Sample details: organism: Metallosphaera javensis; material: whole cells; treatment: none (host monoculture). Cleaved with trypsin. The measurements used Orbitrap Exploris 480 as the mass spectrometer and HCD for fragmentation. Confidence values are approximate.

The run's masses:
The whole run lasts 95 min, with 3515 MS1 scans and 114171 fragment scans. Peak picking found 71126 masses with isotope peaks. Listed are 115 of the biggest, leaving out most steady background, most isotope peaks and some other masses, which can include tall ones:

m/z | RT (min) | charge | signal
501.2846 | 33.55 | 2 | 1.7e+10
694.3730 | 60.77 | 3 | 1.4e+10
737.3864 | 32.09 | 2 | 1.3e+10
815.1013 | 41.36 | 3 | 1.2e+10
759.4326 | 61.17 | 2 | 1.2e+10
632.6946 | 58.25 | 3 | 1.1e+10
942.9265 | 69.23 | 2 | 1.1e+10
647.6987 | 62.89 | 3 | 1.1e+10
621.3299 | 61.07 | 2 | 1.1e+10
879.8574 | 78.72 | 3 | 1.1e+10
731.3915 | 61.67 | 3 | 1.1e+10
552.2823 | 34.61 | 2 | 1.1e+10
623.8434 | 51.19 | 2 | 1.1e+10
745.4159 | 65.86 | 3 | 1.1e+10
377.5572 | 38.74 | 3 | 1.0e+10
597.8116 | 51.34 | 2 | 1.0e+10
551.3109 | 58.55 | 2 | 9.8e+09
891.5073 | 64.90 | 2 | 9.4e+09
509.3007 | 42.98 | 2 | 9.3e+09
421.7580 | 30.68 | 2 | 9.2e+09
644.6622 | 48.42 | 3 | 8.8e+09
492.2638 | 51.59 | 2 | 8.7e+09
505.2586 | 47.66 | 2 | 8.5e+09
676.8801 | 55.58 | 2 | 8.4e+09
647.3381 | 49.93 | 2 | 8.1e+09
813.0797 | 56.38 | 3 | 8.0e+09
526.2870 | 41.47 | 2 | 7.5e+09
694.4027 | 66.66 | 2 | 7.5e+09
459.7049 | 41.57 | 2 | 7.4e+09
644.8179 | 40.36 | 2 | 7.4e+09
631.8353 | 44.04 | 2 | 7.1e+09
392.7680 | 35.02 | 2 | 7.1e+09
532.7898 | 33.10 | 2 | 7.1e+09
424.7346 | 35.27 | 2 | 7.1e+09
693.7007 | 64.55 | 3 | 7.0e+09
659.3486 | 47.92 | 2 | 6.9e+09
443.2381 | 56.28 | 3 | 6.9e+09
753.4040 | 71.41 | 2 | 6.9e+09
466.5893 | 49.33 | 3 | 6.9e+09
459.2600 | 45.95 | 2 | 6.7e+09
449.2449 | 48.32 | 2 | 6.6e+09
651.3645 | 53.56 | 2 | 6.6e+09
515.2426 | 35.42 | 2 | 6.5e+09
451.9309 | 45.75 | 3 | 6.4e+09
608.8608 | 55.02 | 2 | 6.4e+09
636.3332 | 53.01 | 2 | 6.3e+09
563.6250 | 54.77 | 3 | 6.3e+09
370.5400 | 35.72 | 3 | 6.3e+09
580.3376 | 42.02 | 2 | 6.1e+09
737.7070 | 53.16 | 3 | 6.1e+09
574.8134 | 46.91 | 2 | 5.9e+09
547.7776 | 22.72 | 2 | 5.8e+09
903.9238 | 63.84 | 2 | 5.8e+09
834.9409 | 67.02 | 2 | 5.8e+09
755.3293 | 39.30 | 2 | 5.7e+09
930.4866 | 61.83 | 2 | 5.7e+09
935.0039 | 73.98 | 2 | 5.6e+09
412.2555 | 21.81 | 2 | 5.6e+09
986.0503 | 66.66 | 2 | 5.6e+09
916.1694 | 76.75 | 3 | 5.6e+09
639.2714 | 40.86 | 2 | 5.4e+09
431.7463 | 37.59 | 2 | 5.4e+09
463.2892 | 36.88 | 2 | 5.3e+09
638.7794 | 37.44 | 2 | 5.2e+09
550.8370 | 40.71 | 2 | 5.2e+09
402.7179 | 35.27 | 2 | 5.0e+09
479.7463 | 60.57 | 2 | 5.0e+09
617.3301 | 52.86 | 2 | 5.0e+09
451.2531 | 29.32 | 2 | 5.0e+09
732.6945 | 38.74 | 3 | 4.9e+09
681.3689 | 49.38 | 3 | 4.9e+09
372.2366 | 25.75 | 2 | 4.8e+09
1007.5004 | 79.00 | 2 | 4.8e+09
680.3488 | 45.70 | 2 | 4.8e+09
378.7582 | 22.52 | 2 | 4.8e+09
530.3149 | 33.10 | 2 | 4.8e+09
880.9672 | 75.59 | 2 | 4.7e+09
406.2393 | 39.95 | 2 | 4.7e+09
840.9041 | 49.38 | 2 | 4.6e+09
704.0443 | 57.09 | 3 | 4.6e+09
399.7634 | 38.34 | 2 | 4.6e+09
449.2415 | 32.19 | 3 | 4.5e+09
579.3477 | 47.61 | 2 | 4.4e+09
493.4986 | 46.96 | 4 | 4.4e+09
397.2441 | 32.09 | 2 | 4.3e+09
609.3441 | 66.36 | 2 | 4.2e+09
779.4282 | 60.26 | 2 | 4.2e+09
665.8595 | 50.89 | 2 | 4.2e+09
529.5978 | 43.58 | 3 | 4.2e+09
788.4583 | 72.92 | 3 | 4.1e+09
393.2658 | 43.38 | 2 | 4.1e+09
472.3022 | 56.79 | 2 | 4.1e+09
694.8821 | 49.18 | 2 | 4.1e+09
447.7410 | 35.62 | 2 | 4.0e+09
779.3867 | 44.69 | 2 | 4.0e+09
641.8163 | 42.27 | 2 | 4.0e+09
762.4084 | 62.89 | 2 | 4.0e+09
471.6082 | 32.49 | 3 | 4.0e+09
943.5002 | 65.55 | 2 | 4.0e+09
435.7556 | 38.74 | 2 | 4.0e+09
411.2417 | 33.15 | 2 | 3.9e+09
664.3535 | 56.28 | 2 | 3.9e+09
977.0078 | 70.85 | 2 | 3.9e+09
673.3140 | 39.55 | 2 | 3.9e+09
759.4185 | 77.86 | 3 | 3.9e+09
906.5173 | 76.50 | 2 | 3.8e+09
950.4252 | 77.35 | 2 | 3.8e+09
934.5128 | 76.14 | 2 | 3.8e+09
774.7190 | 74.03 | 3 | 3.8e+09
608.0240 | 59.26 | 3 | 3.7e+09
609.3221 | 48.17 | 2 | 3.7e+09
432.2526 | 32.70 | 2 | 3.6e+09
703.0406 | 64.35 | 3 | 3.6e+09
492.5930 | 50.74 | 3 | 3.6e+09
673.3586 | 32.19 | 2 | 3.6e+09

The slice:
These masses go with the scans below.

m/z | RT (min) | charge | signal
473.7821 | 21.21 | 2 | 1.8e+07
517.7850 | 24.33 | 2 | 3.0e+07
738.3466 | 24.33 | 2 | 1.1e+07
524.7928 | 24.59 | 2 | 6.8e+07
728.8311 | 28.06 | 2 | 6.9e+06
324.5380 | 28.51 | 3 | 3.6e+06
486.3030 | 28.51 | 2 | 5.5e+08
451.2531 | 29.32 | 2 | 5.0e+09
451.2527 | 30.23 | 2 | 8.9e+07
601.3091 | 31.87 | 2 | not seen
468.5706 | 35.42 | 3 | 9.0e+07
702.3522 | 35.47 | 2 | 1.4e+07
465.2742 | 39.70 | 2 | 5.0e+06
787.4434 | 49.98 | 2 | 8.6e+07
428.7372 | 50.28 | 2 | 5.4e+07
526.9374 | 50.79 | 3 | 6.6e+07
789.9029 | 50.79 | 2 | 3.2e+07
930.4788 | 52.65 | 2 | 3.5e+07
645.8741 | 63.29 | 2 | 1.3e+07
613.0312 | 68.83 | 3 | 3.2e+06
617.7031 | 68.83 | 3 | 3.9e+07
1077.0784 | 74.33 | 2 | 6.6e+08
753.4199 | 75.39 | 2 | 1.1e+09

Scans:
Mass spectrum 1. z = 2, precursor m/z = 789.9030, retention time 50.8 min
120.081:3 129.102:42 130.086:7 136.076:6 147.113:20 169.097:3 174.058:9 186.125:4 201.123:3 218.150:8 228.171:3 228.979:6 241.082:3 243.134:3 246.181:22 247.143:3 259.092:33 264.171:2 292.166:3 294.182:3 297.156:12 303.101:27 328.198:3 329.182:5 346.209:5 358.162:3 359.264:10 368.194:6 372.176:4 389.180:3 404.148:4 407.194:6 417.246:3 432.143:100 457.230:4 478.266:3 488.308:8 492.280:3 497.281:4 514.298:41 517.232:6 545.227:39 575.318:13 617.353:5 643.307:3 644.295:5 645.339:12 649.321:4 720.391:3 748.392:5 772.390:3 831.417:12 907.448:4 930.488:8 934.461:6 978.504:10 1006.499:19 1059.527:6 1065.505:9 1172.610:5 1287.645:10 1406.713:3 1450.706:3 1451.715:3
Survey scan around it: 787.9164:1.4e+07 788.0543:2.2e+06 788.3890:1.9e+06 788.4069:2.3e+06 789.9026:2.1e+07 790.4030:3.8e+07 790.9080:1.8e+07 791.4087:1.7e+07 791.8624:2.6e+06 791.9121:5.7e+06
Peak identities: 147.113 [y1 +K], 218.150 [y2 +A], 346.209 [y3 +Q], 417.246 [y4 +A], 514.298 [y5 +P], 645.339 [y6 +M], 831.417 [y7 +W], 930.488 [y8 +V], 1059.527 [y9 +E], 1172.610 [y10 +L], 1287.645 [y11 +D], 1450.706 [y12 +Y], 292.166 [b2 +KY], 407.194 [b3 +D], 649.321 [b5 +LE], 748.392 [b6 +V], 934.461 [b7 +W], 1065.505 [b8 +M], 129.102 [y1-H2O], 130.086 [y1-NH3], 201.123 [y2-NH3], 328.198 [y3-H2O], 329.182 [y3-NH3], 457.230 [y8-NH3++], 389.180 [b3-H2O], 264.171 [a2], 720.391 [a6], 297.156 [internal PAQ], 358.162 [internal DLE], 368.194 [internal PAQA], 136.076 [Y immonium], 1451.715 [y12 isotope]
First choice: KYDLEVWMPAQAK (very high, 99%)

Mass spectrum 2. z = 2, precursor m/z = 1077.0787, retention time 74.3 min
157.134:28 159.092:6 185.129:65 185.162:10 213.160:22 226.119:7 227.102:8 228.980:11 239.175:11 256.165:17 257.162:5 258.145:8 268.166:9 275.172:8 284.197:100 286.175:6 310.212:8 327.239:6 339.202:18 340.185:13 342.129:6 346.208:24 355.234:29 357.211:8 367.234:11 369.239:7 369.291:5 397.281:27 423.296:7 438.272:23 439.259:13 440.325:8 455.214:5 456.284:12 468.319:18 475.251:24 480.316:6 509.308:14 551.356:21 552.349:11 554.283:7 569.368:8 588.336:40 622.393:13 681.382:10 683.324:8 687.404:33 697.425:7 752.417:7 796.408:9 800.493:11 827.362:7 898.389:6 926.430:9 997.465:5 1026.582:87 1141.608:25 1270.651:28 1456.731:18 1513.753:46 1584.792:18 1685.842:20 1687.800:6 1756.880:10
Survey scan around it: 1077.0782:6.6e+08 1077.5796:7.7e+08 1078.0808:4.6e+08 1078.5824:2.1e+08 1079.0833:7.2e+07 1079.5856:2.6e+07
Peak identities: 275.172 [y2 +QK], 346.208 [y3 +A], 475.251 [y4 +E], 588.336 [y5 +L], 687.404 [y6 +V], 800.493 [y7 +I], 1026.582 [y9 +PE], 1141.608 [y10 +D], 1270.651 [y11 +E], 1456.731 [y12 +W], 1513.753 [y13 +G], 1584.792 [y14 +A], 1685.842 [y15 +T], 1756.880 [y16 +A], 185.129 [b2 +AI], 284.197 [b3 +V], 397.281 [b4 +L], 468.319 [b5 +A], 569.368 [b6 +T], 697.425 [b8 +AG], 257.162 [y2-H2O], 258.145 [y2-NH3], 551.356 [b6-H2O], 622.393 [b7-H2O], 157.134 [a2], 440.325 [a5], 213.160 [internal IV], 227.102 [internal PE], 268.166 [internal LAT-H2O], 286.175 [internal LAT], 340.185 [internal PEI], 342.129 [internal EDP], 357.211 [internal LATA], 439.259 [internal PEIV], 455.214 [internal DPEI], 681.382 [internal PEIVLE], 159.092 [W immonium]
First choice: AIVLATAGWEDPEIVLEAQK (very high, 99%)

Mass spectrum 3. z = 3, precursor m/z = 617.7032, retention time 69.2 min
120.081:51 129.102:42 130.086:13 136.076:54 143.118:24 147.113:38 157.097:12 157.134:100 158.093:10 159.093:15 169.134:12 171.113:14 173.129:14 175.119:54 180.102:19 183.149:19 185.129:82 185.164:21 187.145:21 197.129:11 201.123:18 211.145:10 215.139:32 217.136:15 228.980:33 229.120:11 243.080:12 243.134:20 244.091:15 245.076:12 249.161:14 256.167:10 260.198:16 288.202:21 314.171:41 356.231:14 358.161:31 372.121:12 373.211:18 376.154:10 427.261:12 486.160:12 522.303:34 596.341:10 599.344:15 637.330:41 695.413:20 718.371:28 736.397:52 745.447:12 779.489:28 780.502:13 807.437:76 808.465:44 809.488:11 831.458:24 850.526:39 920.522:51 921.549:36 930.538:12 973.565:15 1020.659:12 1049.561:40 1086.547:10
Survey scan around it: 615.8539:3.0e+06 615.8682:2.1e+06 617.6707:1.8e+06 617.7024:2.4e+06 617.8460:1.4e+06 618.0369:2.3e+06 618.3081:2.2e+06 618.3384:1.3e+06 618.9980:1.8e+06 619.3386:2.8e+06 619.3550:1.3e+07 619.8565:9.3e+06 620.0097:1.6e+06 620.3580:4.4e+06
Peak identities: 147.113 [y1 +K], 718.371 [y7], 831.458 [y8 +I], 930.538 [y9 +V], 522.303 [y10++ +L], 596.341 [b5], 695.413 [b6 +V], 1020.659 [b9 +ILV], 129.102 [y1-H2O], 130.086 [y1-NH3]
First choice: IK(+14.02)PNEVILVIDASLGQK (very low, 30%); or IKPNE(+14.02)VILVIDASLGQK (very low, 10%)
The doubt is over which residue is modified.

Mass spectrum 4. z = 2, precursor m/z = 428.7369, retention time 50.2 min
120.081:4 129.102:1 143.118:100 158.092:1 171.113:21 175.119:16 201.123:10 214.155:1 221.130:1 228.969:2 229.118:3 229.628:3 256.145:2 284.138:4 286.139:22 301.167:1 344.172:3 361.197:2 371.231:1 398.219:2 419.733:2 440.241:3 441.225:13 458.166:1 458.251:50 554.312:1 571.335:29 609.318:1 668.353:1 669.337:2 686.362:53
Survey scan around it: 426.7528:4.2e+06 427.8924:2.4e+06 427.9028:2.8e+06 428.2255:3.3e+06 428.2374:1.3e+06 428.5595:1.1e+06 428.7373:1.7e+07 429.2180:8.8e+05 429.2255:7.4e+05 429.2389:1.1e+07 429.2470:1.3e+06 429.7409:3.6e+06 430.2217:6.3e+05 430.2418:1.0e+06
Peak identities: 175.119 [y1 +R], 361.197 [y2 +W], 458.251 [y3 +P], 571.335 [y4 +I], 686.362 [y5 +D], 171.113 [b2 +GI], 286.139 [b3 +D], 158.092 [y1-NH3], 344.172 [y2-NH3], 440.241 [y3-H2O], 441.225 [y3-NH3], 554.312 [y4-NH3], 668.353 [y5-H2O], 669.337 [y5-NH3], 143.118 [a2], 419.733 [precursor-H2O++], 201.123 [internal ID-CO], 229.118 [internal ID], 256.145 [internal PW-CO], 284.138 [internal PW]
First choice: GIDIPWR (high, 90%)

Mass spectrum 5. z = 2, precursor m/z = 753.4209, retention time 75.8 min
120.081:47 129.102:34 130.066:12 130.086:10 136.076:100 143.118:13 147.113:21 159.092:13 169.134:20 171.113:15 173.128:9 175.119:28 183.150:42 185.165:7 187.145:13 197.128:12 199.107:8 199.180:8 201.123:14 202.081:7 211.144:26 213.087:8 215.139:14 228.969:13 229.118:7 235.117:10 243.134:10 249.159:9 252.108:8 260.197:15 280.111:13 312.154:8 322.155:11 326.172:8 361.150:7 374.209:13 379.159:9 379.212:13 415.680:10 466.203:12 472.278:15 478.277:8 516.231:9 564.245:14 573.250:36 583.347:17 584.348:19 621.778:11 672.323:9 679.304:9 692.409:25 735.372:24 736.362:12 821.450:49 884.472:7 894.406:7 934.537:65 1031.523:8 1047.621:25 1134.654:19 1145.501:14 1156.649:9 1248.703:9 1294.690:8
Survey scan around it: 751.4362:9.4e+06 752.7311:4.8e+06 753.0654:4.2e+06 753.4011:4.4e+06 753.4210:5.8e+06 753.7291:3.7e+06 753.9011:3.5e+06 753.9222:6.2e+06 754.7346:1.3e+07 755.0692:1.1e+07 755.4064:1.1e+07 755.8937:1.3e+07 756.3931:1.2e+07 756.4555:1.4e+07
Peak identities: 175.119 [y1 +R], 379.212 [y3 +FG], 478.277 [y4 +V], 692.409 [y6 +TL], 821.450 [y7 +E], 934.537 [y8 +L], 1047.621 [y9 +L], 1134.654 [y10 +S], 1248.703 [y11 +N], 171.113 [b2 +LG], 143.118 [a2], 120.081 [F immonium]
First choice: LGSNSLLETLVFGR (very high, 99%)

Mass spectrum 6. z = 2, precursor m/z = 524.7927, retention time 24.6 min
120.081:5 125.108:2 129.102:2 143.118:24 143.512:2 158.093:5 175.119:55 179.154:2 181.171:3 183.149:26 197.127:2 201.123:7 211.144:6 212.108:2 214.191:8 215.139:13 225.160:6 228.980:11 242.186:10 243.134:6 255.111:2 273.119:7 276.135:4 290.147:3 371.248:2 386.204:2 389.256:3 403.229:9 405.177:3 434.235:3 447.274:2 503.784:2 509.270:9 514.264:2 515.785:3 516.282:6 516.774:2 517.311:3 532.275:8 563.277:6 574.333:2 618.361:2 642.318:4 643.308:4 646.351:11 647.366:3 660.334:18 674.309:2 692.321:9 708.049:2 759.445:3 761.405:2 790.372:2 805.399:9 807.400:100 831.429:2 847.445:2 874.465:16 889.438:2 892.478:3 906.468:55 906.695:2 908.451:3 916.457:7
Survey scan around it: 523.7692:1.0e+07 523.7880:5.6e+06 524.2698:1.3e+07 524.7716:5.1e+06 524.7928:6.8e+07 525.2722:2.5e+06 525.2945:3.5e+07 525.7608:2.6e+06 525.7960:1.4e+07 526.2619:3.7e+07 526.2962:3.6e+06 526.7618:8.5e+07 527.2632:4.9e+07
Peak identities: 175.119 [y1 +R], 290.147 [y2 +D], 403.229 [y3 +L], 532.275 [y4 +E], 660.334 [y5 +Q], 807.400 [y6 +F], 906.468 [y7 +V], 242.186 [b2 +K(+14.02)V], 389.256 [b3 +F], 517.311 [b4 +Q], 646.351 [b5 +E], 759.445 [b6 +L], 874.465 [b7 +D], 158.093 [y1-NH3], 273.119 [y2-NH3], 386.204 [y3-NH3], 514.264 [y4-H2O], 642.318 [y5-H2O], 643.308 [y5-NH3], 790.372 [y6-NH3], 889.438 [y7-NH3], 225.160 [b2-NH3], 371.248 [b3-H2O], 214.191 [a2], 618.361 [a5], 515.785 [precursor-H2O++], 516.282 [precursor-NH3++], 215.139 [internal EL-CO], 243.134 [internal EL], 276.135 [internal FQ], 405.177 [internal FQE], 120.081 [F immonium]
First choice: K(+14.02)VFQELDR (high, 90%)

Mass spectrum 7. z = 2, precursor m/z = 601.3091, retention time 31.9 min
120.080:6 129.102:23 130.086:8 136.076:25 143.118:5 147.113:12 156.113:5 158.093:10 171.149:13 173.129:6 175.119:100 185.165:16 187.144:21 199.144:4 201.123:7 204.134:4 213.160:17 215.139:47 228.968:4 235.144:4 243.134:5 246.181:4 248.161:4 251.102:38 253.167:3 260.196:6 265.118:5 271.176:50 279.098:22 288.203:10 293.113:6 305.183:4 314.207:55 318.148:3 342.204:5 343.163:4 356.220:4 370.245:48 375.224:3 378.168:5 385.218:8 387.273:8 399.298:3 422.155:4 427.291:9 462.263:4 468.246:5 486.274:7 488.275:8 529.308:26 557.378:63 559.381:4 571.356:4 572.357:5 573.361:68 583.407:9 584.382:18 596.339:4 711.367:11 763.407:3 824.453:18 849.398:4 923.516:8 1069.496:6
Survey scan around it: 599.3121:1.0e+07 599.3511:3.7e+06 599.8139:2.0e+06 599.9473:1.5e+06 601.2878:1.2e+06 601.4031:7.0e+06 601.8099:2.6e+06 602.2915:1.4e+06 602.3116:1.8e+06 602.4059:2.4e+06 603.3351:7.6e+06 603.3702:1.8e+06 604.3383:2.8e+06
Peak identities: 147.113 [y1 +K], 204.134 [y2 +G], 305.183 [y3 +T], 468.246 [y4 +Y], 596.339 [y5 +K], 711.367 [y6 +D], 824.453 [y7 +I], 923.516 [y8 +V], 462.263 [y8++], 279.098 [b2 +DY], 378.168 [b3 +V], 129.102 [y1-H2O], 130.086 [y1-NH3], 251.102 [a2], 136.076 [Y immonium]
First choice: DYVIDKYTGK (very high, 99%)

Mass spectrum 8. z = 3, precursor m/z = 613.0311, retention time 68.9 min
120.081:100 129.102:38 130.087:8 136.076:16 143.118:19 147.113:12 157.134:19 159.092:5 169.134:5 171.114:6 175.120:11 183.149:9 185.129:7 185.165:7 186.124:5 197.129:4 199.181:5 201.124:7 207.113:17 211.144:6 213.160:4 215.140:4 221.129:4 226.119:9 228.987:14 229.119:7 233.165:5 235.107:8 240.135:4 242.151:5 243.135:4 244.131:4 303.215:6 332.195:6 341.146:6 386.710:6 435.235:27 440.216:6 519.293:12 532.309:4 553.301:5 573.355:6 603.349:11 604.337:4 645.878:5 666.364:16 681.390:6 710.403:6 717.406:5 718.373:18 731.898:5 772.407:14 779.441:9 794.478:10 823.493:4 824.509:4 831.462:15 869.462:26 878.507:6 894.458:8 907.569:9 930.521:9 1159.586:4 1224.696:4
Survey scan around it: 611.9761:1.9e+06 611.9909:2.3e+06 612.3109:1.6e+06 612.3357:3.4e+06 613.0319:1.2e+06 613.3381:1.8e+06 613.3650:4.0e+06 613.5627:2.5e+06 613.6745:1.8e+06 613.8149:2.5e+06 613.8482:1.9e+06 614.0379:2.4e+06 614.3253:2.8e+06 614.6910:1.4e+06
Peak identities: 147.113 [y1 +K], 332.195 [y3 +GQ], 532.309 [y5 +SL], 603.349 [y6 +A], 718.373 [y7 +D], 831.462 [y8 +I], 930.521 [y9 +V], 681.390 [b6], 794.478 [b7 +I], 907.569 [b8 +L], 129.102 [y1-H2O], 130.087 [y1-NH3]
First choice: IKPNEVILVIDASLGQK (very high, 99%)

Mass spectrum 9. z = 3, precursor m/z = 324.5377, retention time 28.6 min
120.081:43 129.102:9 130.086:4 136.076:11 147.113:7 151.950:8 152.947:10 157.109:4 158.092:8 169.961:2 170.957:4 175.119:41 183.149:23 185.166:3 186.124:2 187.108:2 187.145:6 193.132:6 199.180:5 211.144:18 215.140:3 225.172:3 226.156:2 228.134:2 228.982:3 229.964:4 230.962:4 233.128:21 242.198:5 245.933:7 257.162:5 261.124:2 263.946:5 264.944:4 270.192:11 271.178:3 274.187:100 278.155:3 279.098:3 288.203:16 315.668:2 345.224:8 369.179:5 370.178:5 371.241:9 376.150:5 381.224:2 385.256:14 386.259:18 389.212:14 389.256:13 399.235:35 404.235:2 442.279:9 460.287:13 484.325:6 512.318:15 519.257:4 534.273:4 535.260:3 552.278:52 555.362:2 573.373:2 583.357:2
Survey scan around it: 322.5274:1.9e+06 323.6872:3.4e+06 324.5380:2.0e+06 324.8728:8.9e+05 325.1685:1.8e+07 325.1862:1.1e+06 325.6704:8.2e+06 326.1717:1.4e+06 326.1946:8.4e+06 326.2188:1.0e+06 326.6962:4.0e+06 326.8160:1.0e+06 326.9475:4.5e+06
Peak identities: 175.119 [y1 +R], 288.203 [y2 +I], 460.287 [y4 +AT], 573.373 [y5 +L], 270.192 [b2 +RI], 399.235 [b3 +E], 512.318 [b4 +L], 583.357 [b5 +A], 157.109 [y1-H2O], 158.092 [y1-NH3], 271.178 [y2-NH3], 186.124 [y3-H2O++], 442.279 [y4-H2O], 555.362 [y5-H2O], 381.224 [b3-H2O], 242.198 [a2], 371.241 [a3], 484.325 [a4]
First choice: RIELATIR (very high, 99%)

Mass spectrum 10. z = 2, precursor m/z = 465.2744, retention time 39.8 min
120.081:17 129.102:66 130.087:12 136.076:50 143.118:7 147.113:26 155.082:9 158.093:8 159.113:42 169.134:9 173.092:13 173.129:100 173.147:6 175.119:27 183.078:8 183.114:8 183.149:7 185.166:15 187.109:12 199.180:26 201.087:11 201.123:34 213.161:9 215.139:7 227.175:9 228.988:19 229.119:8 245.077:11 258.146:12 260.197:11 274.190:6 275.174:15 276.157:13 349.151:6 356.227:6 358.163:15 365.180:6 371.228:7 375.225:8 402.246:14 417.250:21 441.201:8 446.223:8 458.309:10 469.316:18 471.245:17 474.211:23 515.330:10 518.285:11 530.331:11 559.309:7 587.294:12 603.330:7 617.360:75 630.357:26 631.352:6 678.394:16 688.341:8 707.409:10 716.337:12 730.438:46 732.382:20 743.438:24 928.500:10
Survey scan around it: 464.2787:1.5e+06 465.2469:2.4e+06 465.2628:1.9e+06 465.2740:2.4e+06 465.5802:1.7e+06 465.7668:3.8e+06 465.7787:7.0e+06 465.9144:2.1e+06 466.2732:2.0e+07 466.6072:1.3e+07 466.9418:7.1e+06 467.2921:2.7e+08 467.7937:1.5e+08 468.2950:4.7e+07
Peak identities: no ion series assigned
First choice: unidentified

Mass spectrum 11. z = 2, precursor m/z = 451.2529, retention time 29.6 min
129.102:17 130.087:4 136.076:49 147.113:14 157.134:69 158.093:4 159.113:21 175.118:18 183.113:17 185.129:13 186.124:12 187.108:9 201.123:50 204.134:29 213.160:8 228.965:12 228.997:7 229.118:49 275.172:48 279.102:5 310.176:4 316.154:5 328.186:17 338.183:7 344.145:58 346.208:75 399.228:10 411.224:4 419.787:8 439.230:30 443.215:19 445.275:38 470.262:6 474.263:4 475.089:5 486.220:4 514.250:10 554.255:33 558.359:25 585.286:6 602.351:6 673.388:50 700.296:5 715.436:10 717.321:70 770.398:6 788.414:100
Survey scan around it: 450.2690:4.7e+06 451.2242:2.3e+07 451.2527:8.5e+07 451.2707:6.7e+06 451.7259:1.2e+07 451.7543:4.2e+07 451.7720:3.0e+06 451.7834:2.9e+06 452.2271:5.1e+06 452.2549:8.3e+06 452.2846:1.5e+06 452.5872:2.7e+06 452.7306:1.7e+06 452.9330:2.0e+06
Peak identities: 147.113 [y1 +K], 204.134 [y2 +G], 275.172 [y3 +A], 346.208 [y4 +A], 445.275 [y5 +V], 558.359 [y6 +I], 673.388 [y7 +D], 788.414 [y8 +D], 229.118 [b2 +ID], 344.145 [b3 +D], 129.102 [y1-H2O], 130.087 [y1-NH3], 186.124 [y2-H2O], 187.108 [y2-NH3], 770.398 [y8-H2O], 201.123 [a2], 316.154 [a3], 213.160 [internal IV], 328.186 [internal DIV], 443.215 [internal DDIV]
First choice: IDDIVAAGK (low, 50%); or IDDLVAAGK (low, 50%)
I/L variants: identical fragment masses.

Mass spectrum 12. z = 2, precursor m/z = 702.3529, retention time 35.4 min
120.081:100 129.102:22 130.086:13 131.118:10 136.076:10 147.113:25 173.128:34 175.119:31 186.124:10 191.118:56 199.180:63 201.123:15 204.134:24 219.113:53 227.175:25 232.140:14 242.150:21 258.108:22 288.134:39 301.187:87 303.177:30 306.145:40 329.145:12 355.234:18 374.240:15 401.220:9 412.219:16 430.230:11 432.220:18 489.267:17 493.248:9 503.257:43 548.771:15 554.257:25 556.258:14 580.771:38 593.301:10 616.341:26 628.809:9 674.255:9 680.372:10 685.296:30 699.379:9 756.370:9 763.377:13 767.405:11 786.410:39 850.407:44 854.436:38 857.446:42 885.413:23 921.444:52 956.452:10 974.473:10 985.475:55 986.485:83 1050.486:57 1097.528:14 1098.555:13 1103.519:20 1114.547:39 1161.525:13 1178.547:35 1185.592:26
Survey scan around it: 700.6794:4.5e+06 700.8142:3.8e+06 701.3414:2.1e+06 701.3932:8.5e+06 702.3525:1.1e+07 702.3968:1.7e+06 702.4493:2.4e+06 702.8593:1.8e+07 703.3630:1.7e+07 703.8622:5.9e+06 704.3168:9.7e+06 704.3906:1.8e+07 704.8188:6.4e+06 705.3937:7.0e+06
Peak identities: 147.113 [y1 +K], 204.134 [y2 +G], 301.187 [y3 +P], 854.436 [y8], 985.475 [y9 +M], 1098.555 [y10 +I], 1185.592 [y11 +S], 593.301 [y11++], 219.113 [b2 +FA], 306.145 [b3 +S], 1103.519 [b10], 129.102 [y1-H2O], 130.086 [y1-NH3], 186.124 [y2-H2O], 288.134 [b3-H2O], 401.220 [b4-H2O], 191.118 [a2], 120.081 [F immonium]
First choice: FASIMTSHLDPGK (very high, 99%)

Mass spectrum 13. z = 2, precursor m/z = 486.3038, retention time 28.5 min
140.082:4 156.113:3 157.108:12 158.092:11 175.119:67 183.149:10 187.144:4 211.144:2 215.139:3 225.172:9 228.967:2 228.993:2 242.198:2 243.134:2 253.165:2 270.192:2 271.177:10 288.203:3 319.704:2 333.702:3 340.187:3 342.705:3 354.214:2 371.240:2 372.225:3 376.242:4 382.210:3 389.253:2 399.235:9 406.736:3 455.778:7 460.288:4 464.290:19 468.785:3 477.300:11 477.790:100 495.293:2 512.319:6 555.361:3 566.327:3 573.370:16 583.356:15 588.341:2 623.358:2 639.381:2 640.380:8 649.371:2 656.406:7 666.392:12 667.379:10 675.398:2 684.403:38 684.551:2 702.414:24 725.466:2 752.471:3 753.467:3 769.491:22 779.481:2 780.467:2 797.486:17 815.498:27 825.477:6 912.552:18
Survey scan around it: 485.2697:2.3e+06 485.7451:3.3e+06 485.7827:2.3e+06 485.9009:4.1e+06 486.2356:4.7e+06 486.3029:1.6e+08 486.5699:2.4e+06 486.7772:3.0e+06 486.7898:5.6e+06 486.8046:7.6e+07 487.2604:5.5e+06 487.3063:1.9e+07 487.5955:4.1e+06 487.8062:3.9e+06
The same neutral mass as scan 9, at another charge and at about the same time. Shared peaks include that scan's b2, b3, b4, b5, y1, y2, y4 and y5.
Peak identities: 175.119 [y1 +R], 288.203 [y2 +I], 389.253 [y3 +T], 460.288 [y4 +A], 573.370 [y5 +L], 702.414 [y6 +E], 815.498 [y7 +I], 270.192 [b2 +RI], 399.235 [b3 +E], 512.319 [b4 +L], 583.356 [b5 +A], 684.403 [b6 +T], 342.705 [b6++], 797.486 [b7 +I], 157.108 [y1-H2O], 158.092 [y1-NH3], 271.177 [y2-NH3], 372.225 [y3-NH3], 555.361 [y5-H2O], 253.165 [b2-NH3], 382.210 [b3-NH3], 495.293 [b4-NH3], 566.327 [b5-NH3], 666.392 [b6-H2O], 667.379 [b6-NH3], 333.702 [b6-H2O++], 779.481 [b7-H2O], 780.467 [b7-NH3], 242.198 [a2], 371.240 [a3], 656.406 [a6], 769.491 [a7], 477.300 [precursor-H2O++], 477.790 [precursor-NH3++], 187.144 [internal TI-CO], 215.139 [internal TI], 243.134 [internal IE]
First choice: RIELATIR (very high, 99%)

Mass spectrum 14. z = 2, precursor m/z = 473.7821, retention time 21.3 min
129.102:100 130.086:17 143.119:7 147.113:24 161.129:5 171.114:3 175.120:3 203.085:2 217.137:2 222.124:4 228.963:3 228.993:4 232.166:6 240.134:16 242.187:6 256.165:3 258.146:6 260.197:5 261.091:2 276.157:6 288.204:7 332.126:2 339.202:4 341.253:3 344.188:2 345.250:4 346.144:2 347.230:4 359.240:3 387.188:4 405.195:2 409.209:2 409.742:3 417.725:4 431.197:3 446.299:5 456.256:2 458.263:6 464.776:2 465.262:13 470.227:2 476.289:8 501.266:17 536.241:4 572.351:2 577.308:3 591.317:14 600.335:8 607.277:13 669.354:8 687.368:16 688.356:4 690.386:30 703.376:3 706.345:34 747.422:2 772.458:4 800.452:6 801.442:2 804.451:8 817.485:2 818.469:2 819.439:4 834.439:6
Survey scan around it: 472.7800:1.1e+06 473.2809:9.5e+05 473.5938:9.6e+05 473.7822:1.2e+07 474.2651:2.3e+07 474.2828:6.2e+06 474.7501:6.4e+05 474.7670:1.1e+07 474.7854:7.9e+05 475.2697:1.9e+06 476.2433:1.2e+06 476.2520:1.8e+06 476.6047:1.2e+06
Peak identities: 147.113 [y1 +K], 260.197 [y2 +L], 347.230 [y3 +S], 446.299 [y4 +V], 818.469 [y8], 501.266 [b5], 600.335 [b6 +V], 687.368 [b7 +S], 344.188 [b7++], 800.452 [b8 +L], 129.102 [y1-H2O], 130.086 [y1-NH3], 242.187 [y2-H2O], 801.442 [y8-NH3], 669.354 [b7-H2O], 772.458 [a8], 464.776 [precursor-H2O++], 240.134 [internal GTV-H2O], 258.146 [internal GTV]
First choice: KGTVDVSLK (moderate, 80%)

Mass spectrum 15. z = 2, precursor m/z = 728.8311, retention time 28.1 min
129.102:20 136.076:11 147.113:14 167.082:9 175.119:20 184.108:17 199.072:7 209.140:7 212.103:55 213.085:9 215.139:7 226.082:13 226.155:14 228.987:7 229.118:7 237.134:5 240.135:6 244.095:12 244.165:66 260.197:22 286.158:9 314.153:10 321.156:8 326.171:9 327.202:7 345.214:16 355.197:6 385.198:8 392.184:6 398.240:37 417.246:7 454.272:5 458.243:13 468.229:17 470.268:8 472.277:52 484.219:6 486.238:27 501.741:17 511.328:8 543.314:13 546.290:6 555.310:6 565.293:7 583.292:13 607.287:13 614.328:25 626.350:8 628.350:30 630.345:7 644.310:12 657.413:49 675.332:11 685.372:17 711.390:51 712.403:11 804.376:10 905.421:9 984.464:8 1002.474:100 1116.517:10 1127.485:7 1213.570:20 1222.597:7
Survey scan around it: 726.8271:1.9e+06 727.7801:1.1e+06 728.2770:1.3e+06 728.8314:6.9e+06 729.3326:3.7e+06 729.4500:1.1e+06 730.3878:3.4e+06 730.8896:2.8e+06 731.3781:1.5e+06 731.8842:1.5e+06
Peak identities: 417.246 [y3 +IRE], 546.290 [y4 +E], 675.332 [y5 +E], 804.376 [y6 +E], 905.421 [y7 +T], 1002.474 [y8 +P], 501.741 [y8++], 1116.517 [y9 +N], 1213.570 [y10 +P], 607.287 [y10++], 244.095 [b2 +EN], 984.464 [y8-H2O], 226.082 [b2-H2O]
First choice: ENPNPTEEEIRE (very high, 99%)

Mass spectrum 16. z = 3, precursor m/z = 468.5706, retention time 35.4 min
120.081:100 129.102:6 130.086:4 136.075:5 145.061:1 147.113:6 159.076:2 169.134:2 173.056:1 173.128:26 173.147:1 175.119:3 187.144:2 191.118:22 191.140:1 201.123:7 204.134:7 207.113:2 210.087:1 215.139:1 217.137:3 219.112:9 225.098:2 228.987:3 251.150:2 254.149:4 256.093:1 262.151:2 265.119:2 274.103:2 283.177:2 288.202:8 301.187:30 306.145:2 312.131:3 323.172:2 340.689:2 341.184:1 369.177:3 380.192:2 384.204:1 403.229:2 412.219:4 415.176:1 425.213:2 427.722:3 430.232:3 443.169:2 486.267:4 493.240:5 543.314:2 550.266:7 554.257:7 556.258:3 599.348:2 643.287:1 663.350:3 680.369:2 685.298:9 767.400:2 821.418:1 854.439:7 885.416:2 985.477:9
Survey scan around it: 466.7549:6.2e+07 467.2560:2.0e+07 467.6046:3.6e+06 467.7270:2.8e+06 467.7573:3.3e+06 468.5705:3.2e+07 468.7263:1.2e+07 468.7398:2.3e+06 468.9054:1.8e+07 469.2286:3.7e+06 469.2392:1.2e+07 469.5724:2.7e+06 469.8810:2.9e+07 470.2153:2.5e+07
Same neutral mass as scan 12, at another charge and at about the same time. Recurring here: that scan's b2, b3, y1, y2, y3, y8 and y9.
Peak identities: 147.113 [y1 +K], 204.134 [y2 +G], 301.187 [y3 +P], 854.439 [y8], 427.722 [y8++], 985.477 [y9 +M], 493.240 [y9++], 219.112 [b2 +FA], 306.145 [b3 +S], 550.266 [b5 +IM], 129.102 [y1-H2O], 130.086 [y1-NH3], 283.177 [y3-H2O], 191.118 [a2], 159.076 [internal AS], 173.128 [internal SI-CO], 201.123 [internal SI], 225.098 [internal SH], 251.150 [internal HL], 120.081 [F immonium]
First choice: FASIMTSHLDPGK (very high, 98%)

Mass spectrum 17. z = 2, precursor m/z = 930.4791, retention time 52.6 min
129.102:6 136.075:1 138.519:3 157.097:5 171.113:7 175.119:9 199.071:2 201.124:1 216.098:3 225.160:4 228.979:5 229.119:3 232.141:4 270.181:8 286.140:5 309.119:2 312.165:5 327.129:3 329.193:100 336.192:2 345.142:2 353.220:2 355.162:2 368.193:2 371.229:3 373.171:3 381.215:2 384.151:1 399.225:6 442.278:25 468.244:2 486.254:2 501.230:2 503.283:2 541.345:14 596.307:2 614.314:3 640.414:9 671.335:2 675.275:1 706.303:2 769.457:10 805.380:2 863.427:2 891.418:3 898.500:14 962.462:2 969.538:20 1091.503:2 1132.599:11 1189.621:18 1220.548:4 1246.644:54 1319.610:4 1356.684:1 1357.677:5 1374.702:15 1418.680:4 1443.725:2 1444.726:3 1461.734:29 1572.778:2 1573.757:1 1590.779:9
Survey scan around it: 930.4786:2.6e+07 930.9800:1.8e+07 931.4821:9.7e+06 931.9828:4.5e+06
Peak identities: 175.119 [y1 +R], 232.141 [y2 +G], 329.193 [y3 +P], 442.278 [y4 +I], 541.345 [y5 +V], 157.097 [b2 +VG], 1319.610 [b13], 1418.680 [b14 +V], 312.165 [y3-NH3], 129.102 [a2], 286.140 [internal GVE], 327.129 [internal ESQ-H2O], 345.142 [internal ESQ], 373.171 [internal GVES], 136.075 [Y immonium]
First choice: VGVESQGGYAEEIVIPGR (moderate, 70%)

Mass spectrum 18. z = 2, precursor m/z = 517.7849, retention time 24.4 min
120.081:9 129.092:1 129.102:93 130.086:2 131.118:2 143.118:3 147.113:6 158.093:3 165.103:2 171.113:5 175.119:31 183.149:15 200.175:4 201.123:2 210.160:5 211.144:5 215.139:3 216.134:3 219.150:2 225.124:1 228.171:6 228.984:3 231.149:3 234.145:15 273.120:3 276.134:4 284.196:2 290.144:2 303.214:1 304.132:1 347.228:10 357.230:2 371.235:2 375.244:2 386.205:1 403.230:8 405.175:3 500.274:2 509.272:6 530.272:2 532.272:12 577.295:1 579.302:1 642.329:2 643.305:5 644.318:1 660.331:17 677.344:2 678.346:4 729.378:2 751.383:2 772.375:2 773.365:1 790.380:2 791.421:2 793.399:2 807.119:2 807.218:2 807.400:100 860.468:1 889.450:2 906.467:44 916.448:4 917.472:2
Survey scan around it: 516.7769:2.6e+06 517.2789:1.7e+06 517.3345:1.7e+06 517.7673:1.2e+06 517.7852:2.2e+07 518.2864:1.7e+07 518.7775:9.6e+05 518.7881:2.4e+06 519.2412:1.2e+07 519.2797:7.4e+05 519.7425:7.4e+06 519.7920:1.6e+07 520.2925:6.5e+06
Against scan 6, this peptide measures about 14.02 Da lighter. Shared peaks include that scan's y1, y2, y3, y4, y5, y6 and y7. Moved by the same mass: that scan's b2 to 228.171.
Peak identities: 175.119 [y1 +R], 290.144 [y2 +D], 403.230 [y3 +L], 532.272 [y4 +E], 660.331 [y5 +Q], 807.400 [y6 +F], 906.467 [y7 +V], 228.171 [b2 +KV], 158.093 [y1-NH3], 273.120 [y2-NH3], 386.205 [y3-NH3], 643.305 [y5-NH3], 790.380 [y6-NH3], 889.450 [y7-NH3], 210.160 [b2-H2O], 211.144 [b2-NH3], 357.230 [b3-H2O], 200.175 [a2], 509.272 [precursor-NH3++], 276.134 [internal FQ], 405.175 [internal FQE], 120.081 [F immonium]
First choice: KVFQELDR (very high, 99%)

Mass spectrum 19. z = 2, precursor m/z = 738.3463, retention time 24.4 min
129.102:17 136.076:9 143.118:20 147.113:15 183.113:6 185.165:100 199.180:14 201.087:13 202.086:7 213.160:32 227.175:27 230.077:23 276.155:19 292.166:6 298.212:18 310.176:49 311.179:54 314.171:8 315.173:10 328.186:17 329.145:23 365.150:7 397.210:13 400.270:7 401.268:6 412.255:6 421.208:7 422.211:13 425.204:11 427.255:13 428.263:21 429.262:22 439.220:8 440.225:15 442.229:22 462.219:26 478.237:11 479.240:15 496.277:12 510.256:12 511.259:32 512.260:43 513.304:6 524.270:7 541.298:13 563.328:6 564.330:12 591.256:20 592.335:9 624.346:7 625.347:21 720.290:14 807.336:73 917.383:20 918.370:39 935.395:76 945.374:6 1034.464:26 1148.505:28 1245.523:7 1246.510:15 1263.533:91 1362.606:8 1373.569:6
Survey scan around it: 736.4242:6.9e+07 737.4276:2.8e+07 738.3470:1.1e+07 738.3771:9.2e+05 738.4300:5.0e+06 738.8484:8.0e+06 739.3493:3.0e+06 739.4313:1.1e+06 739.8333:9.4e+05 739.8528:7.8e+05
Peak identities: 276.155 [y2 +KE], 462.219 [y4 +GE], 591.256 [y5 +E], 807.336 [y7 +SE], 935.395 [y8 +Q], 1034.464 [y9 +V], 1148.505 [y10 +N], 1263.533 [y11 +D], 1362.606 [y12 +V], 213.160 [b2 +LV], 328.186 [b3 +D], 442.229 [b4 +N], 541.298 [b5 +V], 917.383 [y8-H2O], 918.370 [y8-NH3], 1245.523 [y11-H2O], 1246.510 [y11-NH3], 310.176 [b3-H2O], 425.204 [b4-NH3], 524.270 [b5-NH3], 185.165 [a2], 513.304 [a5], 230.077 [internal DN], 329.145 [internal VDN]
First choice: LVDNVQSEEGEKE (very high, 99%)

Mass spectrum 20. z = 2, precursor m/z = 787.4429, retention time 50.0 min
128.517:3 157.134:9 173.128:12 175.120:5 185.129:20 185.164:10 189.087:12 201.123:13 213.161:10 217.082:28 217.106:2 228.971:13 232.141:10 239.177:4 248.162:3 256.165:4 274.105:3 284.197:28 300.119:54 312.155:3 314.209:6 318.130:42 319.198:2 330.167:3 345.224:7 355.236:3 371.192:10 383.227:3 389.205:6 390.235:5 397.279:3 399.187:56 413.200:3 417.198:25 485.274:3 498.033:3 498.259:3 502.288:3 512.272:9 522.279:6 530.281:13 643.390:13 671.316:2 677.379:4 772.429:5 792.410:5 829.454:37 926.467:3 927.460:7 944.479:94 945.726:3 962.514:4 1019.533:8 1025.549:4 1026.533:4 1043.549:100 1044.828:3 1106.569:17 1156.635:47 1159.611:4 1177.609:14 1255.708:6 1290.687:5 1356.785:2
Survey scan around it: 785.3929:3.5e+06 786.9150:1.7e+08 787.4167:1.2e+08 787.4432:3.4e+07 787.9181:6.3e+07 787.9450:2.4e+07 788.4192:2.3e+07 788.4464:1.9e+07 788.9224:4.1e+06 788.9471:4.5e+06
Peak identities: 248.162 [y2 +TK], 319.198 [y3 +A], 390.235 [y4 +A], 677.379 [y7 +STV], 792.410 [y8 +D], 962.514 [y10 +GL], 1019.533 [y11 +G], 1106.569 [y12 +S], 1177.609 [y13 +A], 1290.687 [y14 +I], 185.129 [b2 +AL], 284.197 [b3 +V], 397.279 [b4 +I], 1159.611 [y13-H2O], 157.134 [a2]
First choice: ALVIASGGLDSTVAATK (very high, 99%)

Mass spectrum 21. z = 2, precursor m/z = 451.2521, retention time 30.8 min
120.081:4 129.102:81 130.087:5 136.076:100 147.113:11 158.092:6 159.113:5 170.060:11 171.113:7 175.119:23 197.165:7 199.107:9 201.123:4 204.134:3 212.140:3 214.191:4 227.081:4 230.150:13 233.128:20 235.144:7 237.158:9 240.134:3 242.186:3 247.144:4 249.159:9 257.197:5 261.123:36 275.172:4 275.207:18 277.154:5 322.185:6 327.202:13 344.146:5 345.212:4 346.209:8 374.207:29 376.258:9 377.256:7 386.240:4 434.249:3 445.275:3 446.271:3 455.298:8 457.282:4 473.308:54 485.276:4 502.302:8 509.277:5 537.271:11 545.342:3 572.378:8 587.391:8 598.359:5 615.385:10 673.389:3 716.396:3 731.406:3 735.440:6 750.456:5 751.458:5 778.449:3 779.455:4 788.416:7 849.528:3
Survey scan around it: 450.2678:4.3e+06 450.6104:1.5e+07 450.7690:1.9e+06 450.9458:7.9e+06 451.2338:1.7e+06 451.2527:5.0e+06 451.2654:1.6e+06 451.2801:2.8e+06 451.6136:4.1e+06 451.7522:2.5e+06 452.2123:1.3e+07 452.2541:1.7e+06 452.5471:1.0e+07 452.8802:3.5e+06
Peak identities: 147.113 [y1 +K], 204.134 [y2 +G], 275.172 [y3 +A], 346.209 [y4 +A], 445.275 [y5 +V], 673.389 [y7 +DI], 788.416 [y8 +D], 344.146 [b3 +IDD], 129.102 [y1-H2O], 130.087 [y1-NH3], 201.123 [a2]
First choice: IDDIVAAGK (low, 45%); or IDDLVAAGK (low, 45%)
I/L variants: identical fragment masses.
Apparently also in the isolation window: KIPYIYVPTKK/3 at m/z 450.61, with 242.186 [b2], 275.207 [y2], 376.258 [y3], 473.308 [y4], 502.302 [b4], 572.378 [y5], 615.385 [b5], 735.440 [y6], 778.449 [b6]

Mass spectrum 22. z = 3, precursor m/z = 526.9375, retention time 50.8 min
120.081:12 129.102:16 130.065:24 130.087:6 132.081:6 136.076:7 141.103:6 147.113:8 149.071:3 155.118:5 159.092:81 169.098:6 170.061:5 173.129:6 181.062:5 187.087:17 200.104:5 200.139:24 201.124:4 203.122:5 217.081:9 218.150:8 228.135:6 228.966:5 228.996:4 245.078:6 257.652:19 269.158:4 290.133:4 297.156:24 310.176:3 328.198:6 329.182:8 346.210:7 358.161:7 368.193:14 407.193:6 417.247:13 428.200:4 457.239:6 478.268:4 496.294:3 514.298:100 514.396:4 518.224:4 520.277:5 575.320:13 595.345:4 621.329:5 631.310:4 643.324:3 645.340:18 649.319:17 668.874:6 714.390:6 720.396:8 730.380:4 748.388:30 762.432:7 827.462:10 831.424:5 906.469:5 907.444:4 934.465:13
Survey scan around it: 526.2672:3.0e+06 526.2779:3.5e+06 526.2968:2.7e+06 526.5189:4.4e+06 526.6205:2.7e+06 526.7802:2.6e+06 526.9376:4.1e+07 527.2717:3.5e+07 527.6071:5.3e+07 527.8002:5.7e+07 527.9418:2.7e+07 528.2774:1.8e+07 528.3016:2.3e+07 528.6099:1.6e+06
The same neutral mass as scan 1, in a different charge state and at about the same time. Shared peaks include that scan's b7, y1, y2, y3, y4, y5, y6 and y7.
Peak identities: 147.113 [y1 +K], 218.150 [y2 +A], 346.210 [y3 +Q], 417.247 [y4 +A], 514.298 [y5 +P], 257.652 [y5++], 645.340 [y6 +M], 831.424 [y7 +W], 407.193 [b3 +KYD], 520.277 [b4 +L], 649.319 [b5 +E], 748.388 [b6 +V], 934.465 [b7 +W], 129.102 [y1-H2O], 130.087 [y1-NH3], 200.139 [y2-H2O], 201.124 [y2-NH3], 328.198 [y3-H2O], 329.182 [y3-NH3], 457.239 [y8-NH3++], 631.310 [b5-H2O], 730.380 [b6-H2O], 621.329 [a5], 720.396 [a6], 906.469 [a7], 141.103 [internal PA-CO], 169.098 [internal PA], 200.104 [internal AQ], 297.156 [internal PAQ], 358.161 [internal DLE], 368.193 [internal PAQA], 428.200 [internal MPAQ], 136.076 [Y immonium], 159.092 [W immonium]
First choice: KYDLEVWMPAQAK (very high, 99%)

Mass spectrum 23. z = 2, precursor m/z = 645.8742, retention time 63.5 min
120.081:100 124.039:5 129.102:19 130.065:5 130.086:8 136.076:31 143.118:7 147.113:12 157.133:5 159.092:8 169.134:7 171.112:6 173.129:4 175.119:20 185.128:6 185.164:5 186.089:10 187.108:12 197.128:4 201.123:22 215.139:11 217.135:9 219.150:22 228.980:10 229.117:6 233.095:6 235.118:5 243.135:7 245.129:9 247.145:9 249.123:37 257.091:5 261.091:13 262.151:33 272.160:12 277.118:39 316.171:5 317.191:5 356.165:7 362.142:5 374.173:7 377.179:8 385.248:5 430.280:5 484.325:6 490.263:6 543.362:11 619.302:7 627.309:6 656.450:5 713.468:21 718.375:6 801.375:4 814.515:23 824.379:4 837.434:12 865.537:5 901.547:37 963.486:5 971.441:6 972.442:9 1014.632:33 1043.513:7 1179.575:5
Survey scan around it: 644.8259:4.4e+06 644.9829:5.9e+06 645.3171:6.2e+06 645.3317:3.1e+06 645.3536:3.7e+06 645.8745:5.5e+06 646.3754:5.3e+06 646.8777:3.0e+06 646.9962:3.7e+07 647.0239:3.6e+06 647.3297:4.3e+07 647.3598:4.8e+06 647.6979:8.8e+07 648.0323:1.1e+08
Peak identities: 175.119 [y1 +R], 317.191 [y3 +AA], 430.280 [y4 +I], 543.362 [y5 +I], 656.450 [y6 +I], 713.468 [y7 +G], 814.515 [y8 +T], 901.547 [y9 +S], 1014.632 [y10 +L], 277.118 [b2 +FE], 249.123 [a2], 143.118 [internal GI-CO], 157.133 [internal IA-CO], 171.112 [internal GI], 173.129 [internal LS-CO], 185.128 [internal IA], 201.123 [internal LS], 215.139 [internal EL-CO], 243.135 [internal EL], 272.160 [internal TGI], 120.081 [F immonium]
First choice: FELSTGIIIAAR (high, 95%); or FELSTGLIIAAR (very low, 5%)
I/L variants: identical fragment masses.

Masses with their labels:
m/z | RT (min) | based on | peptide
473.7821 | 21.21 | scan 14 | KGTVDVSLK (uncertain)
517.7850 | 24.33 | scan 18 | KVFQELDR
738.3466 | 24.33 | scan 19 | LVDNVQSEEGEKE
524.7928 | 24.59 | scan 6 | K(+14.02)VFQELDR
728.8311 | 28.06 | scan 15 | ENPNPTEEEIRE
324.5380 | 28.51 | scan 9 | RIELATIR
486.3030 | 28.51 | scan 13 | RIELATIR
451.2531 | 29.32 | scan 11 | IDDIVAAGK (I or L uncertain)
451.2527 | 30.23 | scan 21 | IDDIVAAGK (I or L uncertain)
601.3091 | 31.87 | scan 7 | DYVIDKYTGK
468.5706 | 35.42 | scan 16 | FASIMTSHLDPGK
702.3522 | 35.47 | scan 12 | FASIMTSHLDPGK
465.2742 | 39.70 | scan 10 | no label
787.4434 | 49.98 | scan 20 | ALVIASGGLDSTVAATK
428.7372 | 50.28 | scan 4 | GIDIPWR
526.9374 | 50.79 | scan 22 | KYDLEVWMPAQAK
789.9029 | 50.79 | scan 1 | KYDLEVWMPAQAK
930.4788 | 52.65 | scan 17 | VGVESQGGYAEEIVIPGR (uncertain)
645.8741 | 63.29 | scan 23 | FELSTGIIIAAR
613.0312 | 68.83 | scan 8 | IKPNEVILVIDASLGQK
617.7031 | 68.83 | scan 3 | IK(+14.02)PNEVILVIDASLGQK (only a guess)
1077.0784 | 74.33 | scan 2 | AIVLATAGWEDPEIVLEAQK
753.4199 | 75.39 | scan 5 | LGSNSLLETLVFGR